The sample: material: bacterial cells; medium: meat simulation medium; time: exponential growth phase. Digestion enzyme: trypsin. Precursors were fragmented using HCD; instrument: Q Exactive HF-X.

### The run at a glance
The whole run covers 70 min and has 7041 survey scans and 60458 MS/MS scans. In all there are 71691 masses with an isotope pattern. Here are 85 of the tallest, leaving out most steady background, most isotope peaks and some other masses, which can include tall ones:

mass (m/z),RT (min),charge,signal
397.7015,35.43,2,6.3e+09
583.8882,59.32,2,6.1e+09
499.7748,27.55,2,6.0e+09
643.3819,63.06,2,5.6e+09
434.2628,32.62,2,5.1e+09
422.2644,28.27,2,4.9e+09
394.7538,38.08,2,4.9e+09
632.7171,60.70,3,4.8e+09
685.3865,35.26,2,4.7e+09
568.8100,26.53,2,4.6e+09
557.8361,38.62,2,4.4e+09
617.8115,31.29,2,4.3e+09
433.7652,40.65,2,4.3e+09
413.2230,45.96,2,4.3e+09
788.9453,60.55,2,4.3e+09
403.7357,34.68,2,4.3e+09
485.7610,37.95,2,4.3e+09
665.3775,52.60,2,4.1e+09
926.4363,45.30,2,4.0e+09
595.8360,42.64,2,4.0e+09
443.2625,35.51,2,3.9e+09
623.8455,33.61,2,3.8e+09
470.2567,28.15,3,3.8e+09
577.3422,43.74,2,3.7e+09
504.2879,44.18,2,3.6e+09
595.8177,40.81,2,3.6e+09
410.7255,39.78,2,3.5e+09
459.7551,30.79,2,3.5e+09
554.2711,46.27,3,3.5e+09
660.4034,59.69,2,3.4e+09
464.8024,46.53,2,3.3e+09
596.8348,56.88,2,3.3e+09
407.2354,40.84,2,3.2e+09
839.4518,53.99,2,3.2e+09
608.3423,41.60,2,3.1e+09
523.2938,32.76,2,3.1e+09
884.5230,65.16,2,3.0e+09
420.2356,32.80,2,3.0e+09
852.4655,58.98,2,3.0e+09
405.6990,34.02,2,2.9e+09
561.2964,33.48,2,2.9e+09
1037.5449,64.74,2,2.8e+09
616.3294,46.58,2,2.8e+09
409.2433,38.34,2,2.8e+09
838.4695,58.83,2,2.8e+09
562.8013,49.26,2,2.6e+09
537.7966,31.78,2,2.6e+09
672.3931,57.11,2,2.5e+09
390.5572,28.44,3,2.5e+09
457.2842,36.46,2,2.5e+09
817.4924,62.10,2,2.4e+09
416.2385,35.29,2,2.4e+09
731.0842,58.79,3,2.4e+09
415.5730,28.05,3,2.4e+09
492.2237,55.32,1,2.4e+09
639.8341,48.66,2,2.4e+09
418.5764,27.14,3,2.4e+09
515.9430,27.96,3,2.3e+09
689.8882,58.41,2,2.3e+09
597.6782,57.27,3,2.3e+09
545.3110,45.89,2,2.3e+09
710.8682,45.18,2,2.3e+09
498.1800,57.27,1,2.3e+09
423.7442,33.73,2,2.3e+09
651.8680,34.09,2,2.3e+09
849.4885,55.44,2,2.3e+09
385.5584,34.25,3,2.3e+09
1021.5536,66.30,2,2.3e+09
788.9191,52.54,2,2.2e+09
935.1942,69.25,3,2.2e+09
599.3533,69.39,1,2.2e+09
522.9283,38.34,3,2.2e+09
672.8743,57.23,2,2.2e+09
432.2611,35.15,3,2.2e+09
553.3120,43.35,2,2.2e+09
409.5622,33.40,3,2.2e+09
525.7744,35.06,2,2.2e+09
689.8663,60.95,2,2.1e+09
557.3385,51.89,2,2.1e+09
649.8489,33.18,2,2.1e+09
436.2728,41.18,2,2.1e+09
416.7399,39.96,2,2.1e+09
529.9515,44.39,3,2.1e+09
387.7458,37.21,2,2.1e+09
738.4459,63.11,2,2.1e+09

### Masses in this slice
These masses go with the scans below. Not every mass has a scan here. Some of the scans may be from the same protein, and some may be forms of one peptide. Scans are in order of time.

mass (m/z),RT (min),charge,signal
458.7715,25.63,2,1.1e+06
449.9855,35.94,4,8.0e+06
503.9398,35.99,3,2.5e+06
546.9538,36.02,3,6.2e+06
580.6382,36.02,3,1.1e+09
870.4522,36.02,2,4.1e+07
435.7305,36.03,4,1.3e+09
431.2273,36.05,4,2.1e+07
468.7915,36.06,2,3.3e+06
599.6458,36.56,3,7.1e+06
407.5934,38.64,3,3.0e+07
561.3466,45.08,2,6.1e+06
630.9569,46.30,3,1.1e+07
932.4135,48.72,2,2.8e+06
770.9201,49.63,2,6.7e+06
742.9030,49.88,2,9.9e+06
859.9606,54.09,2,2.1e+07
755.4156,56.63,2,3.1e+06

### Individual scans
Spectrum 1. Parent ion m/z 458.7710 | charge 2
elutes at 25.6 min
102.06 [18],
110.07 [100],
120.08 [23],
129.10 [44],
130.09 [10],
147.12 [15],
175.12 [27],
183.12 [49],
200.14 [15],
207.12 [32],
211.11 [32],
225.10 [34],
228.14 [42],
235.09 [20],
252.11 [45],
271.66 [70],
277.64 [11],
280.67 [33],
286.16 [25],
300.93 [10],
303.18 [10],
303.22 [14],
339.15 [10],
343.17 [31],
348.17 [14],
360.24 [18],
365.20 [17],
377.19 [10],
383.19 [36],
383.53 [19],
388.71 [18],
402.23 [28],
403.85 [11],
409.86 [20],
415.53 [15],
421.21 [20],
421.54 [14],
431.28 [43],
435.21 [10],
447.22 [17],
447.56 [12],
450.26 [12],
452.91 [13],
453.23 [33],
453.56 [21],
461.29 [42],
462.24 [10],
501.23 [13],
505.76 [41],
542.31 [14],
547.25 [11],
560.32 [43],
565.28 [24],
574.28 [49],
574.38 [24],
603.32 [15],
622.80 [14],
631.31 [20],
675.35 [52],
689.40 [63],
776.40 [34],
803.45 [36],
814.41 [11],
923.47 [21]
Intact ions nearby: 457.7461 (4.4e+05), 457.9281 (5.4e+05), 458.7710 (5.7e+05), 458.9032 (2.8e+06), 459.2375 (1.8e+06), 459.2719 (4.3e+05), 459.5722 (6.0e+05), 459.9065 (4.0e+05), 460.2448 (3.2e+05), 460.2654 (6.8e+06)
Interpretation: LNDLTGKR [confident, 99%]
Assigned peaks: {"175.12": "y1", "200.14": "a2", "211.11": "b2-17", "228.14": "b2", "303.22": "y2", "343.17": "b3", "360.24": "y3", "402.23": "y7(2+)", "461.29": "y4", "574.38": "y5", "689.40": "y6", "803.45": "y7"}

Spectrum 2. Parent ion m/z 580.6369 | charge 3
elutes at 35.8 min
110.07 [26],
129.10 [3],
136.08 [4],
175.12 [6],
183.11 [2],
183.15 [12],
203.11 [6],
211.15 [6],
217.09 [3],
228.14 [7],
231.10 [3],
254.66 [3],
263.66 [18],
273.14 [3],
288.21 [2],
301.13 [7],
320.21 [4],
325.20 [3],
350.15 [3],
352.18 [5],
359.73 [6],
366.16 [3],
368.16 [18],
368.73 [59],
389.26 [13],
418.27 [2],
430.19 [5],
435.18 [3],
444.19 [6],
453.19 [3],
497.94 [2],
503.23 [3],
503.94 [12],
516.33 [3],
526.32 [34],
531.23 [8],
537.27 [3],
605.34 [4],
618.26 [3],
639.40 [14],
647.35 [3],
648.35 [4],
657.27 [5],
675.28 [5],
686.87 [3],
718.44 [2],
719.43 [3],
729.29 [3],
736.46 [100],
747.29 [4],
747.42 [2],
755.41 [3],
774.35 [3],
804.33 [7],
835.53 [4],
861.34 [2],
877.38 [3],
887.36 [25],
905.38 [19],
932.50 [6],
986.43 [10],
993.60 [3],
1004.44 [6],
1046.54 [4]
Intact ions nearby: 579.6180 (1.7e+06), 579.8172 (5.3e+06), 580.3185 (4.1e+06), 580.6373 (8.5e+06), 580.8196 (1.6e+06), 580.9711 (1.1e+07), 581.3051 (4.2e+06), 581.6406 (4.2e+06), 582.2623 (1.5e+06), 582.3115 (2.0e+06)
Interpretation: TEHYSEGTVPLHTLR [confident, 99%]
Assigned peaks: {"110.07": "H immonium", "136.08": "Y immonium", "175.12": "y1", "183.15": "internal PL-28", "203.11": "a2", "211.15": "internal PL", "231.10": "b2", "254.66": "y4-18(2+)", "263.66": "y4(2+)", "273.14": "internal HY-28", "288.21": "y2", "301.13": "internal HY", "320.21": "y5(2+)", "350.15": "b3-18", "359.73": "y6-18(2+)", "368.16": "b3", "368.73": "y6(2+)", "389.26": "y3", "418.27": "y7(2+)", "444.19": "b8-18(2+)", "453.19": "b8(2+)", "503.23": "a4", "503.94": "y13(3+)", "526.32": "y4", "531.23": "b4", "605.34": "y11(2+)", "618.26": "b5", "639.40": "y5", "686.87": "y12(2+)", "718.44": "y6-18", "719.43": "y6-17", "729.29": "b6-18", "736.46": "y6", "755.41": "y13(2+)", "804.33": "b7", "835.53": "y7", "877.38": "a8", "887.36": "b8-18", "905.38": "b8", "986.43": "b9-18", "993.60": "y9", "1004.44": "b9"}

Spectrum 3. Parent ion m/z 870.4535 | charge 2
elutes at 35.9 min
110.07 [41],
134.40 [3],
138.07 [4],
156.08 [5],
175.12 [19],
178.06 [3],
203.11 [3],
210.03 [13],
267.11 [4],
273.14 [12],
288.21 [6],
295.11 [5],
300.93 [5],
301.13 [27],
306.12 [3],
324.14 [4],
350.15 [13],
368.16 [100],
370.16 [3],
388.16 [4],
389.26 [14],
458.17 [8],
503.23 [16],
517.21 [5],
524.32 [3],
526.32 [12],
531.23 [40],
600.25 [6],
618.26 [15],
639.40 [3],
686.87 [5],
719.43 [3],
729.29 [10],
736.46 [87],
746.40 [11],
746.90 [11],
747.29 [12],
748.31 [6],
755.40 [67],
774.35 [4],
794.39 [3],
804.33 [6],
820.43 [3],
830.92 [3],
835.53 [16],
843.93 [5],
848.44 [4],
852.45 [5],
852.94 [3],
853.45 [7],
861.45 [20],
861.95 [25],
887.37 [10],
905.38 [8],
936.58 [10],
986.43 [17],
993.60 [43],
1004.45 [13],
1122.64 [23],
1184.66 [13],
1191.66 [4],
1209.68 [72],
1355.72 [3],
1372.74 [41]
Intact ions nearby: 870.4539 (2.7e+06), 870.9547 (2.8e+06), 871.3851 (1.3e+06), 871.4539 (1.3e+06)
Same neutral mass as scan 2, in a different charge state and at about the same time. Recurring here: that scan's y3, y4, y5, y6, y7, y9, y12(2+) and y13(2+).
Interpretation: TEHYSEGTVPLHTLR [confident, 99%]
Assigned peaks: {"110.07": "H immonium", "175.12": "y1", "203.11": "a2", "267.11": "internal EH", "273.14": "internal HY-28", "288.21": "y2", "301.13": "internal HY", "350.15": "b3-18", "368.16": "b3", "388.16": "internal HYS", "389.26": "y3", "503.23": "a4", "517.21": "internal EHYS", "526.32": "y4", "531.23": "b4", "600.25": "b5-18", "618.26": "b5", "639.40": "y5", "686.87": "y12(2+)", "719.43": "y6-17", "729.29": "b6-18", "736.46": "y6", "746.40": "y13-18(2+)", "746.90": "y13-18(2+) iso1", "755.40": "y13(2+)", "804.33": "b7", "835.53": "y7", "861.45": "prec-18(2+)", "861.95": "prec-18(2+) iso1", "887.37": "b8-18", "905.38": "b8", "936.58": "y8", "986.43": "b9-18", "993.60": "y9", "1004.45": "b9", "1122.64": "y10", "1191.66": "y11-18", "1209.68": "y11", "1355.72": "y12-17", "1372.74": "y12"}

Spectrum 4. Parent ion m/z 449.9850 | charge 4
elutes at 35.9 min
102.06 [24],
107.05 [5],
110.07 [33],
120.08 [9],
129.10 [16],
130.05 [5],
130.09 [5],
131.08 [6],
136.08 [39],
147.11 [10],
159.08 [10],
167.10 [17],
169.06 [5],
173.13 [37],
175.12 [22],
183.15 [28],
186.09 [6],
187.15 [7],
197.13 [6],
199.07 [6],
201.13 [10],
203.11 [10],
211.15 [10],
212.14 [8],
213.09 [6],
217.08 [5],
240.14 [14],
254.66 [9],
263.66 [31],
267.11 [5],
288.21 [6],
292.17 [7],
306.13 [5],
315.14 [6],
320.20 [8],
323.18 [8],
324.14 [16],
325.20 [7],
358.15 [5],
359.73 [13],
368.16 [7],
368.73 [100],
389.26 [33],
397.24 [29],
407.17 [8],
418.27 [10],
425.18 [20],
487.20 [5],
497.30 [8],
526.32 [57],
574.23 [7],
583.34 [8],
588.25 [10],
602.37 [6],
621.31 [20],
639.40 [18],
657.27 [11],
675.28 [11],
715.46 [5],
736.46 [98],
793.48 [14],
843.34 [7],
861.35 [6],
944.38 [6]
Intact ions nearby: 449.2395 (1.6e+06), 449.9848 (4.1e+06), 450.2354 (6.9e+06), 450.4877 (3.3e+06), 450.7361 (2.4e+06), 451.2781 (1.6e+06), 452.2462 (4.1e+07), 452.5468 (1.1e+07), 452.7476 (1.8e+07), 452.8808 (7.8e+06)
Compared with scan 3, the neutral mass is about 57.02 Da heavier. The peaks in common include that scan's y1, y2, y3, y4, y5 and y6. Moved by the same mass: scan 3's b3 to 425.18, b4 to 588.25, b5 to 675.28, b7 to 861.35.
Interpretation: [+57.0215]-TEHYSEGTVPLHTLR [leaning, 65%] or TEH[+57.0215]YSEGTVPLHTLR [doubtful, 20%]
The peaks do not settle the modification site.
Assigned peaks for the first candidate: {"102.06": "E immonium", "110.07": "H immonium", "131.08": "a1", "136.08": "Y immonium", "159.08": "b1", "173.13": "internal TV-28", "175.12": "y1", "183.15": "internal PL-28", "197.13": "internal VP", "199.07": "internal SE-18", "201.13": "internal TV", "211.15": "internal PL", "213.09": "b3(2+)", "217.08": "internal SE", "254.66": "y4-18(2+)", "263.66": "y4(2+)", "267.11": "internal EH", "288.21": "y2", "320.20": "y5(2+)", "359.73": "y6-18(2+)", "368.73": "y6(2+)", "389.26": "y3", "407.17": "b3-18", "418.27": "y7(2+)", "425.18": "b3", "497.30": "y9(2+)", "526.32": "y4", "588.25": "b4", "639.40": "y5", "657.27": "b5-18", "675.28": "b5", "736.46": "y6", "843.34": "b7-18", "861.35": "b7", "944.38": "b8-18"}

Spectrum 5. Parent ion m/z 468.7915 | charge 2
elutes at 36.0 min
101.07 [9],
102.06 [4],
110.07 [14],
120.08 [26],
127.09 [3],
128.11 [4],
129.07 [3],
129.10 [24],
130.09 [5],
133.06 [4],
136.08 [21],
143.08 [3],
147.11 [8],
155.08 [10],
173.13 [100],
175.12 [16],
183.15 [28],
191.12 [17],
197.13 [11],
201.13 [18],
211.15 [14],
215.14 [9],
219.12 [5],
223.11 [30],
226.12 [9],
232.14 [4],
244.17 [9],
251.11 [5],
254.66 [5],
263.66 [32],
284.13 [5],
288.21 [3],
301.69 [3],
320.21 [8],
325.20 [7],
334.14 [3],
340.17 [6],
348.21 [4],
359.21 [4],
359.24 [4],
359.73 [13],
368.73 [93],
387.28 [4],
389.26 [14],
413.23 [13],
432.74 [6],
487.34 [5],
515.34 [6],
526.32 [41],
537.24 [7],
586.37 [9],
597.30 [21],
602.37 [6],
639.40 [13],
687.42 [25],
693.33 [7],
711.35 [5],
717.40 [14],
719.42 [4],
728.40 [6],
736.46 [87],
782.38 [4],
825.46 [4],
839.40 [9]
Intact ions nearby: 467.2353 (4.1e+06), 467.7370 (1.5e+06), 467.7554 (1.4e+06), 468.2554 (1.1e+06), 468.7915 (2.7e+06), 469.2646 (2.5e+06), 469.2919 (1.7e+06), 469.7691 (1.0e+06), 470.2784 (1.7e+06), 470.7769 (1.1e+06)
Compared with scan 2, this peptide measures about 803.32 Da lighter. Shared peaks include scan 2's y2, y3, y4, y4(2+), y5, y5(2+), y6 and y6(2+). Moved by the same mass: that scan's b9 to 201.13 (b2 here).
Interpretation: TVPLHTLR [confident, 99%]
Assigned peaks: {"110.07": "H immonium", "173.13": "a2", "175.12": "y1", "183.15": "internal PL-28", "197.13": "internal VP", "201.13": "b2", "211.15": "internal PL", "215.14": "internal TL", "254.66": "y4-18(2+)", "263.66": "y4(2+)", "288.21": "y2", "320.21": "y5(2+)", "348.21": "internal PLH", "359.73": "y6-18(2+)", "368.73": "y6(2+)", "389.26": "y3", "526.32": "y4", "639.40": "y5", "719.42": "y6-17", "736.46": "y6"}

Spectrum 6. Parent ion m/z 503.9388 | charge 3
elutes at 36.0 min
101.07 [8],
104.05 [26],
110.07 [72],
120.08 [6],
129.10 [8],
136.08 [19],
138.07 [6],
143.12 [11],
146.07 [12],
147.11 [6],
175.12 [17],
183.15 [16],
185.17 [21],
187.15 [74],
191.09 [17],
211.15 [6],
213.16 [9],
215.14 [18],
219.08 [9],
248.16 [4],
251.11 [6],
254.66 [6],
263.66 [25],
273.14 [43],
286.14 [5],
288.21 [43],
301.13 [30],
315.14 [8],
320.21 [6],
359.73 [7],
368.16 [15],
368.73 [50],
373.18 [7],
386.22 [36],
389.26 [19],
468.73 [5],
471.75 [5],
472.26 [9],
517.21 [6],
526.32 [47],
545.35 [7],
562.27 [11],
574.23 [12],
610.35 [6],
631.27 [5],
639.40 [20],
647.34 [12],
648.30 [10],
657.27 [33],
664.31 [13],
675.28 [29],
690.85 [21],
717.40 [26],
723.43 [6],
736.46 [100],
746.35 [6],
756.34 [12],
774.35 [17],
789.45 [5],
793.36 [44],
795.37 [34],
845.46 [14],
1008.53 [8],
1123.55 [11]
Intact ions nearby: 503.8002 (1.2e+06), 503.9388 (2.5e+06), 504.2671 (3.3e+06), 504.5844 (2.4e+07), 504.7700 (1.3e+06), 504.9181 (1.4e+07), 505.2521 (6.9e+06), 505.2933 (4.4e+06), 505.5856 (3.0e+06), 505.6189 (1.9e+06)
Relative to scan 2, the neutral mass is about 230.09 Da lighter. The two peak together, so the shorter may have broken off the longer in the ion source. Recurring here: scan 2's y2, y3, y4, y4(2+), y5, y5(2+), y6 and y6(2+). Shifted by that mass: that scan's b4 to 301.13 (b2 here), b7 to 574.23 (b5 here), b8 to 675.28 (b6 here), b9 to 774.35 (b7 here).
Interpretation: HYSEGTVPLHTLR [confident, 99%]
Assigned peaks: {"110.07": "H immonium", "136.08": "Y immonium", "175.12": "y1", "183.15": "internal PL-28", "187.15": "internal TL-28", "211.15": "internal PL", "215.14": "internal TL", "251.11": "internal YS", "254.66": "y4-18(2+)", "263.66": "y4(2+)", "273.14": "a2", "288.21": "y2", "301.13": "b2", "320.21": "y5(2+)", "359.73": "y6-18(2+)", "368.73": "y6(2+)", "389.26": "y3", "517.21": "b4", "526.32": "y4", "574.23": "b5", "639.40": "y5", "657.27": "b6-18", "675.28": "b6", "736.46": "y6", "756.34": "b7-18", "774.35": "b7"}

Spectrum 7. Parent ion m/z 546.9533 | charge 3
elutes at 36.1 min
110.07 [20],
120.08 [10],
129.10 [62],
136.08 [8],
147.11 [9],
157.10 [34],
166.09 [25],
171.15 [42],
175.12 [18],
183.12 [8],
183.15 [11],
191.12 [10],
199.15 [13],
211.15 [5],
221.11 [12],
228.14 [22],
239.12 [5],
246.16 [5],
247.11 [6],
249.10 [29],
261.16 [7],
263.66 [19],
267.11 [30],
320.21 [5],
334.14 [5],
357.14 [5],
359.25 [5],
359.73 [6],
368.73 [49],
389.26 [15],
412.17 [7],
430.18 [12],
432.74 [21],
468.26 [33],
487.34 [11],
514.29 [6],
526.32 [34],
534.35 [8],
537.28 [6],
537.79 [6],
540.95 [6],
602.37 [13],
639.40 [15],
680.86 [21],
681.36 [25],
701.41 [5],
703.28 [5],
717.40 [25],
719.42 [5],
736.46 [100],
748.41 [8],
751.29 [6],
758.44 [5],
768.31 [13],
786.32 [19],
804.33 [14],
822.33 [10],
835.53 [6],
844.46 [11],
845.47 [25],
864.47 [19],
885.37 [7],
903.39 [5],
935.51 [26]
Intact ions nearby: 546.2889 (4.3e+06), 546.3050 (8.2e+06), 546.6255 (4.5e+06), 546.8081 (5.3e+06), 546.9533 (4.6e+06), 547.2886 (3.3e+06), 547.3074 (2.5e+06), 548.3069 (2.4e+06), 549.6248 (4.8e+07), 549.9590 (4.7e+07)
Relative to scan 2, this peptide measures about 101.05 Da lighter. The two peak together, so the shorter may have broken off the longer in the ion source. Shared peaks include that scan's y3, y4, y4(2+), y5, y5(2+), y6, y6(2+) and y7. Moved by the same mass: that scan's b3 to 267.11 (b2 here), b4 to 430.18 (b3 here), b7 to 703.28 (b6 here), b8 to 804.33 (b7 here), b9 to 903.39 (b8 here).
Interpretation: EHYSEGTVPLHTLR [confident, 99%]
Assigned peaks: {"110.07": "H immonium", "136.08": "Y immonium", "175.12": "y1", "183.15": "internal PL-28", "211.15": "internal PL", "239.12": "a2", "249.10": "b2-18", "263.66": "y4(2+)", "267.11": "b2", "320.21": "y5(2+)", "359.73": "y6-18(2+)", "368.73": "y6(2+)", "389.26": "y3", "412.17": "b3-18", "430.18": "b3", "526.32": "y4", "540.95": "prec-18(3+)", "639.40": "y5", "703.28": "b6", "736.46": "y6", "786.32": "b7-18", "804.33": "b7", "835.53": "y7", "903.39": "b8"}

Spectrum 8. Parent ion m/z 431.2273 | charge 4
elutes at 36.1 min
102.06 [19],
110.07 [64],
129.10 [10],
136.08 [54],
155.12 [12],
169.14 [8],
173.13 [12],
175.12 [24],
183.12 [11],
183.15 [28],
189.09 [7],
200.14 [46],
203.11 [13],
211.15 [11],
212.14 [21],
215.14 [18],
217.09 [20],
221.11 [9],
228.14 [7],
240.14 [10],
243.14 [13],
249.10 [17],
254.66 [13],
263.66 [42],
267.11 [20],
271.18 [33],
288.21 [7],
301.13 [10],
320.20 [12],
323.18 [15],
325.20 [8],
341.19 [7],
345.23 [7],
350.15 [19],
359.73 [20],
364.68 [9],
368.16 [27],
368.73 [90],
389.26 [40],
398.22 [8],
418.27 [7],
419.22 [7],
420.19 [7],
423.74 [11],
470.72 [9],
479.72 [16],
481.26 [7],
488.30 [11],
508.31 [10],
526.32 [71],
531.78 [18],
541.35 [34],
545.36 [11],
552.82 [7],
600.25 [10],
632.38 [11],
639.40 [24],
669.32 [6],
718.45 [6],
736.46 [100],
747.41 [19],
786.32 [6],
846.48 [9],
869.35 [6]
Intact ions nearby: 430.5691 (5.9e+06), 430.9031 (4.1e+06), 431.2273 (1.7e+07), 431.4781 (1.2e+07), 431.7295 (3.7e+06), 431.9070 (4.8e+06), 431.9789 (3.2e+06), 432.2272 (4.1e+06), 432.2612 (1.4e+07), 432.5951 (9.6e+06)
Compared with scan 2, the neutral mass is about 18.01 Da lighter. The peaks in common include scan 2's y3, y4, y4(2+), y5, y5(2+), y6, y6(2+) and y7(2+).
Interpretation: TEHYSEGT[-18.0106]VPLHTLR [leaning, 80%] or TEHYSE[-18.0106]GTVPLHTLR [doubtful, 5%]
The peaks do not settle the modification site.
Assigned peaks for the first candidate: {"102.06": "E immonium", "110.07": "H immonium", "136.08": "Y immonium", "155.12": "internal T[-18.0106]V-28", "175.12": "y1", "183.12": "internal T[-18.0106]V", "183.15": "internal PL-28", "189.09": "internal SE-28", "203.11": "a2", "211.15": "internal PL", "215.14": "internal TL", "217.09": "internal SE", "240.14": "internal GT[-18.0106]V", "249.10": "internal EH-18", "254.66": "y4-18(2+)", "263.66": "y4(2+)", "267.11": "internal EH", "271.18": "y2-17", "288.21": "y2", "301.13": "internal HY", "320.20": "y5(2+)", "350.15": "b3-18", "359.73": "y6-18(2+)", "368.16": "b3", "368.73": "y6(2+)", "389.26": "y3", "418.27": "y7(2+)", "488.30": "y9(2+)", "508.31": "y4-18", "526.32": "y4", "552.82": "y10(2+)", "600.25": "b5-18", "639.40": "y5", "718.45": "y6-18", "736.46": "y6", "786.32": "b7-18", "869.35": "b8-18"}

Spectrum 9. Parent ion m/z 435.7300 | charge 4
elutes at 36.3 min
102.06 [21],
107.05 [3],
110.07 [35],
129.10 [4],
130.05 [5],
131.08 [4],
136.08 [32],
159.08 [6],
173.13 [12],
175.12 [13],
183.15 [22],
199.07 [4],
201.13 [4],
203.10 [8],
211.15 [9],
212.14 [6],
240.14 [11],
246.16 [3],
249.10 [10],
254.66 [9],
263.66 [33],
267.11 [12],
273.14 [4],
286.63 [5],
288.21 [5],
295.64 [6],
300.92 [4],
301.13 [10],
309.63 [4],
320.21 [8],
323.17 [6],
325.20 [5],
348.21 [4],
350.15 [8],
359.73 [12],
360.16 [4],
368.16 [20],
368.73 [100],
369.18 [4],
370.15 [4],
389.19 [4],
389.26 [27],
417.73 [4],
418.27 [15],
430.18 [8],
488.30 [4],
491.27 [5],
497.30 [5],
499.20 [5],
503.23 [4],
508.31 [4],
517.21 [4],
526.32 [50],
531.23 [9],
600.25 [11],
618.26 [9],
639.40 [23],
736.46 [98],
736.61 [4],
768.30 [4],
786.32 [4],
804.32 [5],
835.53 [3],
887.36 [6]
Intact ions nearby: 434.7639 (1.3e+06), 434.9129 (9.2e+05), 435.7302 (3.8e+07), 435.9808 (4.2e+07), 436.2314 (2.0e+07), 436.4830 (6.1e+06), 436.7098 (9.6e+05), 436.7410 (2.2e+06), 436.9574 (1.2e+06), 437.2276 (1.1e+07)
Same neutral mass as scan 3, in a different charge state and at about the same time. Shared peaks include scan 3's b7, y1, y2, y3, y4, y5, y6 and y7.
Interpretation: TEHYSEGTVPLHTLR [confident, 99%]
Assigned peaks: {"102.06": "E immonium", "110.07": "H immonium", "131.08": "internal GT-28", "136.08": "Y immonium", "159.08": "internal GT", "173.13": "internal TV-28", "175.12": "y1", "183.15": "internal PL-28", "201.13": "internal TV", "203.10": "a2", "211.15": "internal PL", "246.16": "y6(3+)", "249.10": "internal EH-18", "254.66": "y4-18(2+)", "263.66": "y4(2+)", "267.11": "internal EH", "273.14": "internal HY-28", "288.21": "y2", "301.13": "internal HY", "309.63": "b5(2+)", "320.21": "y5(2+)", "348.21": "internal PLH", "350.15": "b3-18", "359.73": "y6-18(2+)", "368.16": "b3", "368.73": "y6(2+)", "389.26": "y3", "418.27": "y7(2+)", "430.18": "internal EHY", "488.30": "y9-18(2+)", "497.30": "y9(2+)", "503.23": "a4", "508.31": "y4-18", "517.21": "internal EHYS", "526.32": "y4", "531.23": "b4", "600.25": "b5-18", "618.26": "b5", "639.40": "y5", "736.46": "y6", "786.32": "b7-18", "804.32": "b7", "835.53": "y7", "887.36": "b8-18"}

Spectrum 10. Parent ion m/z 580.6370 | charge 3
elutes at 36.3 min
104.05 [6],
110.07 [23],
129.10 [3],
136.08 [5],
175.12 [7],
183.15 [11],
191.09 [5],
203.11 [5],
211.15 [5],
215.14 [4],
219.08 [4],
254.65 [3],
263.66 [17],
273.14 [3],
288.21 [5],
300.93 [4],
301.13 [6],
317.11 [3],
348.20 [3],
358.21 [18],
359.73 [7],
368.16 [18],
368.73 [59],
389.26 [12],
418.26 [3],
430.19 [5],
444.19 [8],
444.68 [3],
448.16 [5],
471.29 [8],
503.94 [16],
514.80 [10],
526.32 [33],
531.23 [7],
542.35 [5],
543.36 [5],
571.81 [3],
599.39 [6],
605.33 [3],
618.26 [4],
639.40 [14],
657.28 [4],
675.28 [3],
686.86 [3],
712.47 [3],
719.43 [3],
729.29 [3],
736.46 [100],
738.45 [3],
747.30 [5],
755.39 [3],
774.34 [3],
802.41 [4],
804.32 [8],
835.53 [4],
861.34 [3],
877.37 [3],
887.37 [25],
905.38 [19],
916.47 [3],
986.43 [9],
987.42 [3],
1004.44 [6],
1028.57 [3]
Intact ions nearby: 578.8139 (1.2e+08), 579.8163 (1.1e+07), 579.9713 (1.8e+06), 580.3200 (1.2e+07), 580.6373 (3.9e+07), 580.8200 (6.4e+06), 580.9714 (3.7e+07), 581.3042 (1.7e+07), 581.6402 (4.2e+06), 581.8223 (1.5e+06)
Same precursor as scan 2 and at about the same time. The peaks in common include that scan's y6, y6(2+), y7, y7(2+), y11(2+), y12(2+), y13(2+) and y13(3+).
Interpretation: TEHYSEGTVPLHTLR [confident, 99%]
Assigned peaks: {"110.07": "H immonium", "136.08": "Y immonium", "175.12": "y1", "183.15": "internal PL-28", "203.11": "a2", "211.15": "internal PL", "215.14": "internal TL", "254.65": "y4-18(2+)", "263.66": "y4(2+)", "273.14": "internal HY-28", "288.21": "y2", "301.13": "internal HY", "359.73": "y6-18(2+)", "368.16": "b3", "368.73": "y6(2+)", "389.26": "y3", "418.26": "y7(2+)", "444.19": "b8-18(2+)", "503.94": "y13(3+)", "526.32": "y4", "531.23": "b4", "605.33": "y11(2+)", "618.26": "b5", "639.40": "y5", "686.86": "y12(2+)", "719.43": "y6-17", "729.29": "b6-18", "736.46": "y6", "747.30": "b6", "755.39": "y13(2+)", "804.32": "b7", "835.53": "y7", "887.37": "b8-18", "905.38": "b8", "986.43": "b9-18", "1004.44": "b9"}

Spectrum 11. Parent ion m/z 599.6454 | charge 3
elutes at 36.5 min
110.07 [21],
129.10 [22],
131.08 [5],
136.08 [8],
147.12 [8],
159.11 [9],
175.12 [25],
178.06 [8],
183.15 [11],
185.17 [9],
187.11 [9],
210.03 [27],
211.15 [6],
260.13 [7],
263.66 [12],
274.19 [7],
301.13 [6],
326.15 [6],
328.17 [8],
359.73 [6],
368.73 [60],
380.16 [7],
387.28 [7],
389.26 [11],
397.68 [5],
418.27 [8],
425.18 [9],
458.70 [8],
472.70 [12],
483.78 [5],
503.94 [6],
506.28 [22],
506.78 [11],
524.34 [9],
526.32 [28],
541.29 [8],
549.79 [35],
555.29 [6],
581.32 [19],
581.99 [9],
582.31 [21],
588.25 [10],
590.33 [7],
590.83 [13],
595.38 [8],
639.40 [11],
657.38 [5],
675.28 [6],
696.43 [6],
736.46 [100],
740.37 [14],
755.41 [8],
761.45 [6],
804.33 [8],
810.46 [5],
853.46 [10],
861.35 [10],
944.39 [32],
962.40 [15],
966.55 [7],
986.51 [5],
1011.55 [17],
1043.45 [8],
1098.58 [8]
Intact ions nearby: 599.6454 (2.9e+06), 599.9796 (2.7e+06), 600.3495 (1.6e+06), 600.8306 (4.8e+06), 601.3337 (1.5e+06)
Relative to scan 3, this peptide measures about 57.02 Da heavier. The peaks in common include that scan's y1, y3, y4, y5, y6 and y13(2+). Shifted by that mass: scan 3's b3 to 425.18, b4 to 588.25, b5 to 675.28, b7 to 861.35, b8 to 962.40.
Interpretation: [+57.0215]-TEHYSEGTVPLHTLR [tentative, 60%] or TE[+57.0215]HYSEGTVPLHTLR [doubtful, 10%] or TEH[+57.0215]YSEGTVPLHTLR [doubtful, 5%]
The peaks do not settle the modification site.
Assigned peaks for the first candidate: {"110.07": "H immonium", "131.08": "a1", "136.08": "Y immonium", "175.12": "y1", "183.15": "internal PL-28", "211.15": "internal PL", "260.13": "a2", "263.66": "y4(2+)", "359.73": "y6-18(2+)", "368.73": "y6(2+)", "389.26": "y3", "418.27": "y7(2+)", "425.18": "b3", "472.70": "b8-18(2+)", "503.94": "y13(3+)", "526.32": "y4", "588.25": "b4", "639.40": "y5", "675.28": "b5", "736.46": "y6", "755.41": "y13(2+)", "804.33": "b6", "861.35": "b7", "944.39": "b8-18", "962.40": "b8", "1043.45": "b9-18"}

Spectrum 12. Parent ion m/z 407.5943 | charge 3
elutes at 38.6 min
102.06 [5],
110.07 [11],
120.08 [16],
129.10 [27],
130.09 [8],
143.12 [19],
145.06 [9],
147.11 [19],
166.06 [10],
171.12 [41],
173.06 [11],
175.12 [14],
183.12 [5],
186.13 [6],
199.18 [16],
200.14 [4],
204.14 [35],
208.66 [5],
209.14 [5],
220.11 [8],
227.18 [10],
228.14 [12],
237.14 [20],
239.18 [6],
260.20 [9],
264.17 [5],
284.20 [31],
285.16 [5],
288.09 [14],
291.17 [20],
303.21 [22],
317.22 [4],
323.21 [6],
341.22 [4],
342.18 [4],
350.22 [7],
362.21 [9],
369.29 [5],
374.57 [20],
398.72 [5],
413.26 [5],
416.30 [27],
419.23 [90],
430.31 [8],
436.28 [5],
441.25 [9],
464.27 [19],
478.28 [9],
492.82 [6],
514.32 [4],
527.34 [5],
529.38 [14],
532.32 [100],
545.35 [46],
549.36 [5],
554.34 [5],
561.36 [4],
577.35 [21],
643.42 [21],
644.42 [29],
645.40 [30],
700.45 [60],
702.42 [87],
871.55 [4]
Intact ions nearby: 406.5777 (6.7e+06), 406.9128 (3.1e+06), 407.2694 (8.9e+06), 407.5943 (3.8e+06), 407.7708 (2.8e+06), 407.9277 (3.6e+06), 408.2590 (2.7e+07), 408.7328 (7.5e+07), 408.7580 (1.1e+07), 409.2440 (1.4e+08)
Interpretation: VHINIVEIKR [confident, 99%]
Assigned peaks: {"102.06": "E immonium", "110.07": "H immonium", "175.12": "y1", "200.14": "y3-17(2+)", "208.66": "y3(2+)", "209.14": "a2", "237.14": "b2", "264.17": "y4-18(2+)", "341.22": "internal INI", "350.22": "b3", "374.57": "y9(3+)", "436.28": "y7(2+)", "464.27": "b4", "478.28": "internal HINI", "492.82": "y8(2+)", "527.34": "y4-18", "545.35": "y4", "549.36": "a5", "577.35": "b5", "644.42": "y5", "871.55": "y7"}
Likely co-fragmented peptide: LGGGVAVIK/2 at m/z 407.27, with y1 147.11, b2 171.12, b3 228.14, y2 260.20, b4 285.16, y4 430.31, y5 529.38, b7 554.34, y7 643.42, y8 700.45

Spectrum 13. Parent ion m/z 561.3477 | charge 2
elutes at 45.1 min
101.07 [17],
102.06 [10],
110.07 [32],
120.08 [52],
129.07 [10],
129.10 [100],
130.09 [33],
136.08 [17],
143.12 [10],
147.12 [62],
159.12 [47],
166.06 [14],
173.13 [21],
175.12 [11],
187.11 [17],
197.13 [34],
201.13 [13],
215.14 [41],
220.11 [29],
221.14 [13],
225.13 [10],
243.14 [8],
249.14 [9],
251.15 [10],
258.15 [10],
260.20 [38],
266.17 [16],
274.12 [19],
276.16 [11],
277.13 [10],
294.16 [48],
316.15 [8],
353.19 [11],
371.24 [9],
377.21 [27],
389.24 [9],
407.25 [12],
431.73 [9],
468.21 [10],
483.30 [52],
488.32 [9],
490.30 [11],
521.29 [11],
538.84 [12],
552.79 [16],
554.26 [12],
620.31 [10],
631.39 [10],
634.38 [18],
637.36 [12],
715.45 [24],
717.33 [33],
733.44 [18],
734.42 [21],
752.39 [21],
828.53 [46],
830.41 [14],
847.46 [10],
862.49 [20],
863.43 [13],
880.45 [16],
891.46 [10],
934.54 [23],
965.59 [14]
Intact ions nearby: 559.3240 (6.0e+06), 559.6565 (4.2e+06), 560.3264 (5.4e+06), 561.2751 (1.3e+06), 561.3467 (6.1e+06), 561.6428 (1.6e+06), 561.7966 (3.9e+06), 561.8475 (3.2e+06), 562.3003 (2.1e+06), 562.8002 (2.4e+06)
Interpretation: [+57.0215]-VHINIVEIK [fairly confident, 85%]
Assigned peaks: {"102.06": "E immonium", "110.07": "H immonium", "129.10": "a1", "130.09": "y1-17", "147.12": "y1", "215.14": "internal EI-28", "225.13": "internal EI-18", "243.14": "internal EI", "251.15": "internal HI", "260.20": "y2", "266.17": "a2", "294.16": "b2", "371.24": "y3-18", "389.24": "y3", "407.25": "b3", "483.30": "y8(2+)", "488.32": "y4", "521.29": "b4", "634.38": "b5", "715.45": "y6", "828.53": "y7", "862.49": "b7", "965.59": "y8"}

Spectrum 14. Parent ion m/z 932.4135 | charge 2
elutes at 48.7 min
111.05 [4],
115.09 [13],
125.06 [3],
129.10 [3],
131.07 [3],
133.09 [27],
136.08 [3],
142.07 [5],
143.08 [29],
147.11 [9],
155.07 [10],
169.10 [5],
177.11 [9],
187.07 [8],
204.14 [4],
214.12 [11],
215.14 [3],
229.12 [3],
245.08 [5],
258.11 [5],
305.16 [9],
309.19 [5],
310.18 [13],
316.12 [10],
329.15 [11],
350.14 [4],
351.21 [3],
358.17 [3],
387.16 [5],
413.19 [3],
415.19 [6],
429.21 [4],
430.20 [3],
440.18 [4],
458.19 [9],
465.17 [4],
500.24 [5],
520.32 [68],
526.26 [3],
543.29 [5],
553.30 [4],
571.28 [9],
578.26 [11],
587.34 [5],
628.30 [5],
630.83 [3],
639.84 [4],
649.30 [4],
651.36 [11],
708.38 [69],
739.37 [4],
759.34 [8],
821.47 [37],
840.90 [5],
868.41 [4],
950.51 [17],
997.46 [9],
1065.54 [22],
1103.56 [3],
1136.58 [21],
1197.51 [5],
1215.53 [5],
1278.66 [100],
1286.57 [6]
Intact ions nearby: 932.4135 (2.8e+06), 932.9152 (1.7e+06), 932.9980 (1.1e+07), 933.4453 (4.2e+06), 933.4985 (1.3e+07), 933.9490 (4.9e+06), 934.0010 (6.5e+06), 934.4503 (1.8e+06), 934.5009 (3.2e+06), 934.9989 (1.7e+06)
Interpretation: ADIDYAW[+31.9898]EEADTTFGK [tentative, 40%]
Assigned peaks: {"129.10": "y1-18", "136.08": "Y immonium", "147.11": "y1", "187.07": "b2", "204.14": "y2", "351.21": "y3", "415.19": "b4", "553.30": "y5", "578.26": "b5", "649.30": "b6", "739.37": "y7", "868.41": "y8", "997.46": "y9", "1197.51": "y10-18", "1215.53": "y10", "1286.57": "y11"}

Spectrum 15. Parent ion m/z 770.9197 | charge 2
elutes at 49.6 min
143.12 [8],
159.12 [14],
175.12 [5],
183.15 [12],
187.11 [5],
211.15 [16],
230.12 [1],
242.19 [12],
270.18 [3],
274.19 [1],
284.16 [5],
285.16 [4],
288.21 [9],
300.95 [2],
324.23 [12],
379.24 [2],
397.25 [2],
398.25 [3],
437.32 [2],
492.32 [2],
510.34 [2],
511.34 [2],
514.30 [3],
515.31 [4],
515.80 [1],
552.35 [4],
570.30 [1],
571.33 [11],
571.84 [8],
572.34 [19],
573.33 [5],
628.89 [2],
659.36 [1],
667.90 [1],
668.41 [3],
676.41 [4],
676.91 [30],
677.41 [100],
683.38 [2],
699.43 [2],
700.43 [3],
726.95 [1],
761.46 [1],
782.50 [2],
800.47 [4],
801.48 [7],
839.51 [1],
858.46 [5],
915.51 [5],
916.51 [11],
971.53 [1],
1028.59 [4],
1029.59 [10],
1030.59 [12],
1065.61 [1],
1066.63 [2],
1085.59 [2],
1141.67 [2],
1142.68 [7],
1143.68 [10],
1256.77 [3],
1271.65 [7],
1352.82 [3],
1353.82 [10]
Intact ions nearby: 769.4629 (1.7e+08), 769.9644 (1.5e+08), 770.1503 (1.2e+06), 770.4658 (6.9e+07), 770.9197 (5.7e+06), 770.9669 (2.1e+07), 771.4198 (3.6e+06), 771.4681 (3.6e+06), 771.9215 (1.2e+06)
Interpretation: [+57.0215]-LVGENIAQQLENR [tentative, 40%]
Assigned peaks: {"143.12": "a1", "175.12": "y1", "242.19": "a2", "270.18": "b2", "570.30": "b5", "659.36": "y5", "683.38": "b6", "858.46": "y7", "971.53": "y8", "1085.59": "y9", "1271.65": "y11"}

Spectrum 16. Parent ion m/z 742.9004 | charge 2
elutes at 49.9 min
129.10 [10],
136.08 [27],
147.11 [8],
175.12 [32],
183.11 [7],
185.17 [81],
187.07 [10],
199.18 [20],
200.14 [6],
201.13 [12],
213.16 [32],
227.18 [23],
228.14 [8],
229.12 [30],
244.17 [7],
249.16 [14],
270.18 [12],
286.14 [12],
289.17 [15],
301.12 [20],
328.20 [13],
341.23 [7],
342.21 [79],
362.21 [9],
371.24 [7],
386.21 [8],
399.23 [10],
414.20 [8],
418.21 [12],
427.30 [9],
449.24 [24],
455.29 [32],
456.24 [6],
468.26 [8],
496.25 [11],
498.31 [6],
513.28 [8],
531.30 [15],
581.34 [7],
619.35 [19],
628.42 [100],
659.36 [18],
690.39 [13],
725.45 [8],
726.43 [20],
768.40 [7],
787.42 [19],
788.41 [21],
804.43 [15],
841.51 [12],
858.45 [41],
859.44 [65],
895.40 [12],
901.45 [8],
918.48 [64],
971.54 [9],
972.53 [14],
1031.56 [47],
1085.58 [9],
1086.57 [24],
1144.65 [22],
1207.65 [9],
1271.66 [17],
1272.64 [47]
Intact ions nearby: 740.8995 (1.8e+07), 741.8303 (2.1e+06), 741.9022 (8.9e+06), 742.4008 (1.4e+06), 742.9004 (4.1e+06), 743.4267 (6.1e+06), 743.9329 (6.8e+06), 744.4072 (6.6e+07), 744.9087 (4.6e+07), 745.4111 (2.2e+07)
Interpretation: LVGENIAQ[+0.9840]QLENR [fairly confident, 90%]
Assigned peaks: {"175.12": "y1", "185.17": "a2", "213.16": "b2", "270.18": "b3", "286.14": "internal VGE", "289.17": "y2", "301.12": "internal GEN", "371.24": "a4", "399.23": "b4", "414.20": "internal GENI", "418.21": "y3", "496.25": "b5-17", "513.28": "b5", "531.30": "y4", "659.36": "y5", "788.41": "y6", "859.44": "y7", "972.53": "y8", "1086.57": "y9", "1272.64": "y11"}

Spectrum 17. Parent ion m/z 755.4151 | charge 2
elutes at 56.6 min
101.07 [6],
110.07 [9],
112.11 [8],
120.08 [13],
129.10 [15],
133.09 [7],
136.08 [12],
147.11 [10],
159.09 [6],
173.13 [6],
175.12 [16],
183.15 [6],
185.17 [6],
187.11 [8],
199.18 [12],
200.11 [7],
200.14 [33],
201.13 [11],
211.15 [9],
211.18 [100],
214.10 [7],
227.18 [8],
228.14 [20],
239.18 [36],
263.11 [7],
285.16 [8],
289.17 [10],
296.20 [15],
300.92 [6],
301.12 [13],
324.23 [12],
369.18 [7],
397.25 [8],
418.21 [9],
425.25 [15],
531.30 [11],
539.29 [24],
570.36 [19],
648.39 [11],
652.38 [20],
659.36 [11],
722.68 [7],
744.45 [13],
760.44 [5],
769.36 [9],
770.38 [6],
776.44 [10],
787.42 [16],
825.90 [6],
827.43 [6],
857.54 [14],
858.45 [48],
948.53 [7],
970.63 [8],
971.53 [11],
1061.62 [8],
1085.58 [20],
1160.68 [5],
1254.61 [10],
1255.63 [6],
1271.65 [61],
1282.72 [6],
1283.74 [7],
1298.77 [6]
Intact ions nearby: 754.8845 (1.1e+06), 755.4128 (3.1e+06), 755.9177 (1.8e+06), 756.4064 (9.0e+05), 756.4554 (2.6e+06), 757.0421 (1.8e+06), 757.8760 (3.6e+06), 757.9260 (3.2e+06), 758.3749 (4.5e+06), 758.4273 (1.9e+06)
Against scan 16, the neutral mass is about 25.03 Da heavier. The peaks in common include scan 16's y1, y2, y3, y4 and y5.
Interpretation: [+26.0157]-LVGENIAQQLENR [fairly confident, 85%]
Assigned peaks: {"101.07": "Q immonium", "112.11": "a1", "175.12": "y1", "200.11": "internal AQ", "200.14": "internal NI-28", "211.18": "a2", "228.14": "internal NI", "239.18": "b2", "289.17": "y2", "296.20": "b3", "301.12": "internal GEN", "397.25": "a4", "418.21": "y3", "425.25": "b4", "531.30": "y4", "539.29": "b5", "652.38": "b6", "659.36": "y5", "787.42": "y6", "858.45": "y7", "1085.58": "y9", "1271.65": "y11"}

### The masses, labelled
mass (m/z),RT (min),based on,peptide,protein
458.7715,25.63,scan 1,LNDLTGKR,rpsC
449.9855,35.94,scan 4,[+57.0215]-TEHYSEGTVPLHTLR (site uncertain),rpsC
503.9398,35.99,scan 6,HYSEGTVPLHTLR,rpsC
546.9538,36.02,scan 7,EHYSEGTVPLHTLR,rpsC
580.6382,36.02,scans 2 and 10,TEHYSEGTVPLHTLR,rpsC
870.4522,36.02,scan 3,TEHYSEGTVPLHTLR,rpsC
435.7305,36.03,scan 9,TEHYSEGTVPLHTLR,rpsC
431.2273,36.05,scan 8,TEHYSEGT[-18.0106]VPLHTLR (site uncertain),rpsC
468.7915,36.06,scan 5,TVPLHTLR,rpsC
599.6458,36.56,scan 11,[+57.0215]-TEHYSEGTVPLHTLR (uncertain),"rpsC, if the peptide is right"
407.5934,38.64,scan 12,VHINIVEIKR,rpsC
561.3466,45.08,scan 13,[+57.0215]-VHINIVEIK,rpsC
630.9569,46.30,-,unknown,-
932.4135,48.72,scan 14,ADIDYAW[+31.9898]EEADTTFGK (only a guess),"rpsC, if the peptide is right"
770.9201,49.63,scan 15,[+57.0215]-LVGENIAQQLENR (only a guess),"rpsC, if the peptide is right"
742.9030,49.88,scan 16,LVGENIAQ[+0.9840]QLENR,rpsC
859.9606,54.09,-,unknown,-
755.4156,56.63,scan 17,[+26.0157]-LVGENIAQQLENR,rpsC

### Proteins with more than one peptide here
- Scans 1, 2, 3, 4, 5, 6, 7, 8, 9, 10, 12, 13, 16 and 17: 8 peptides of Small ribosomal subunit protein uS3 (rpsC, A0A1D2KUI7). These scans cover residues 90-107, 114-126 and 164-178 of its 220 residues. Scans 11, 14 and 15 may belong here too.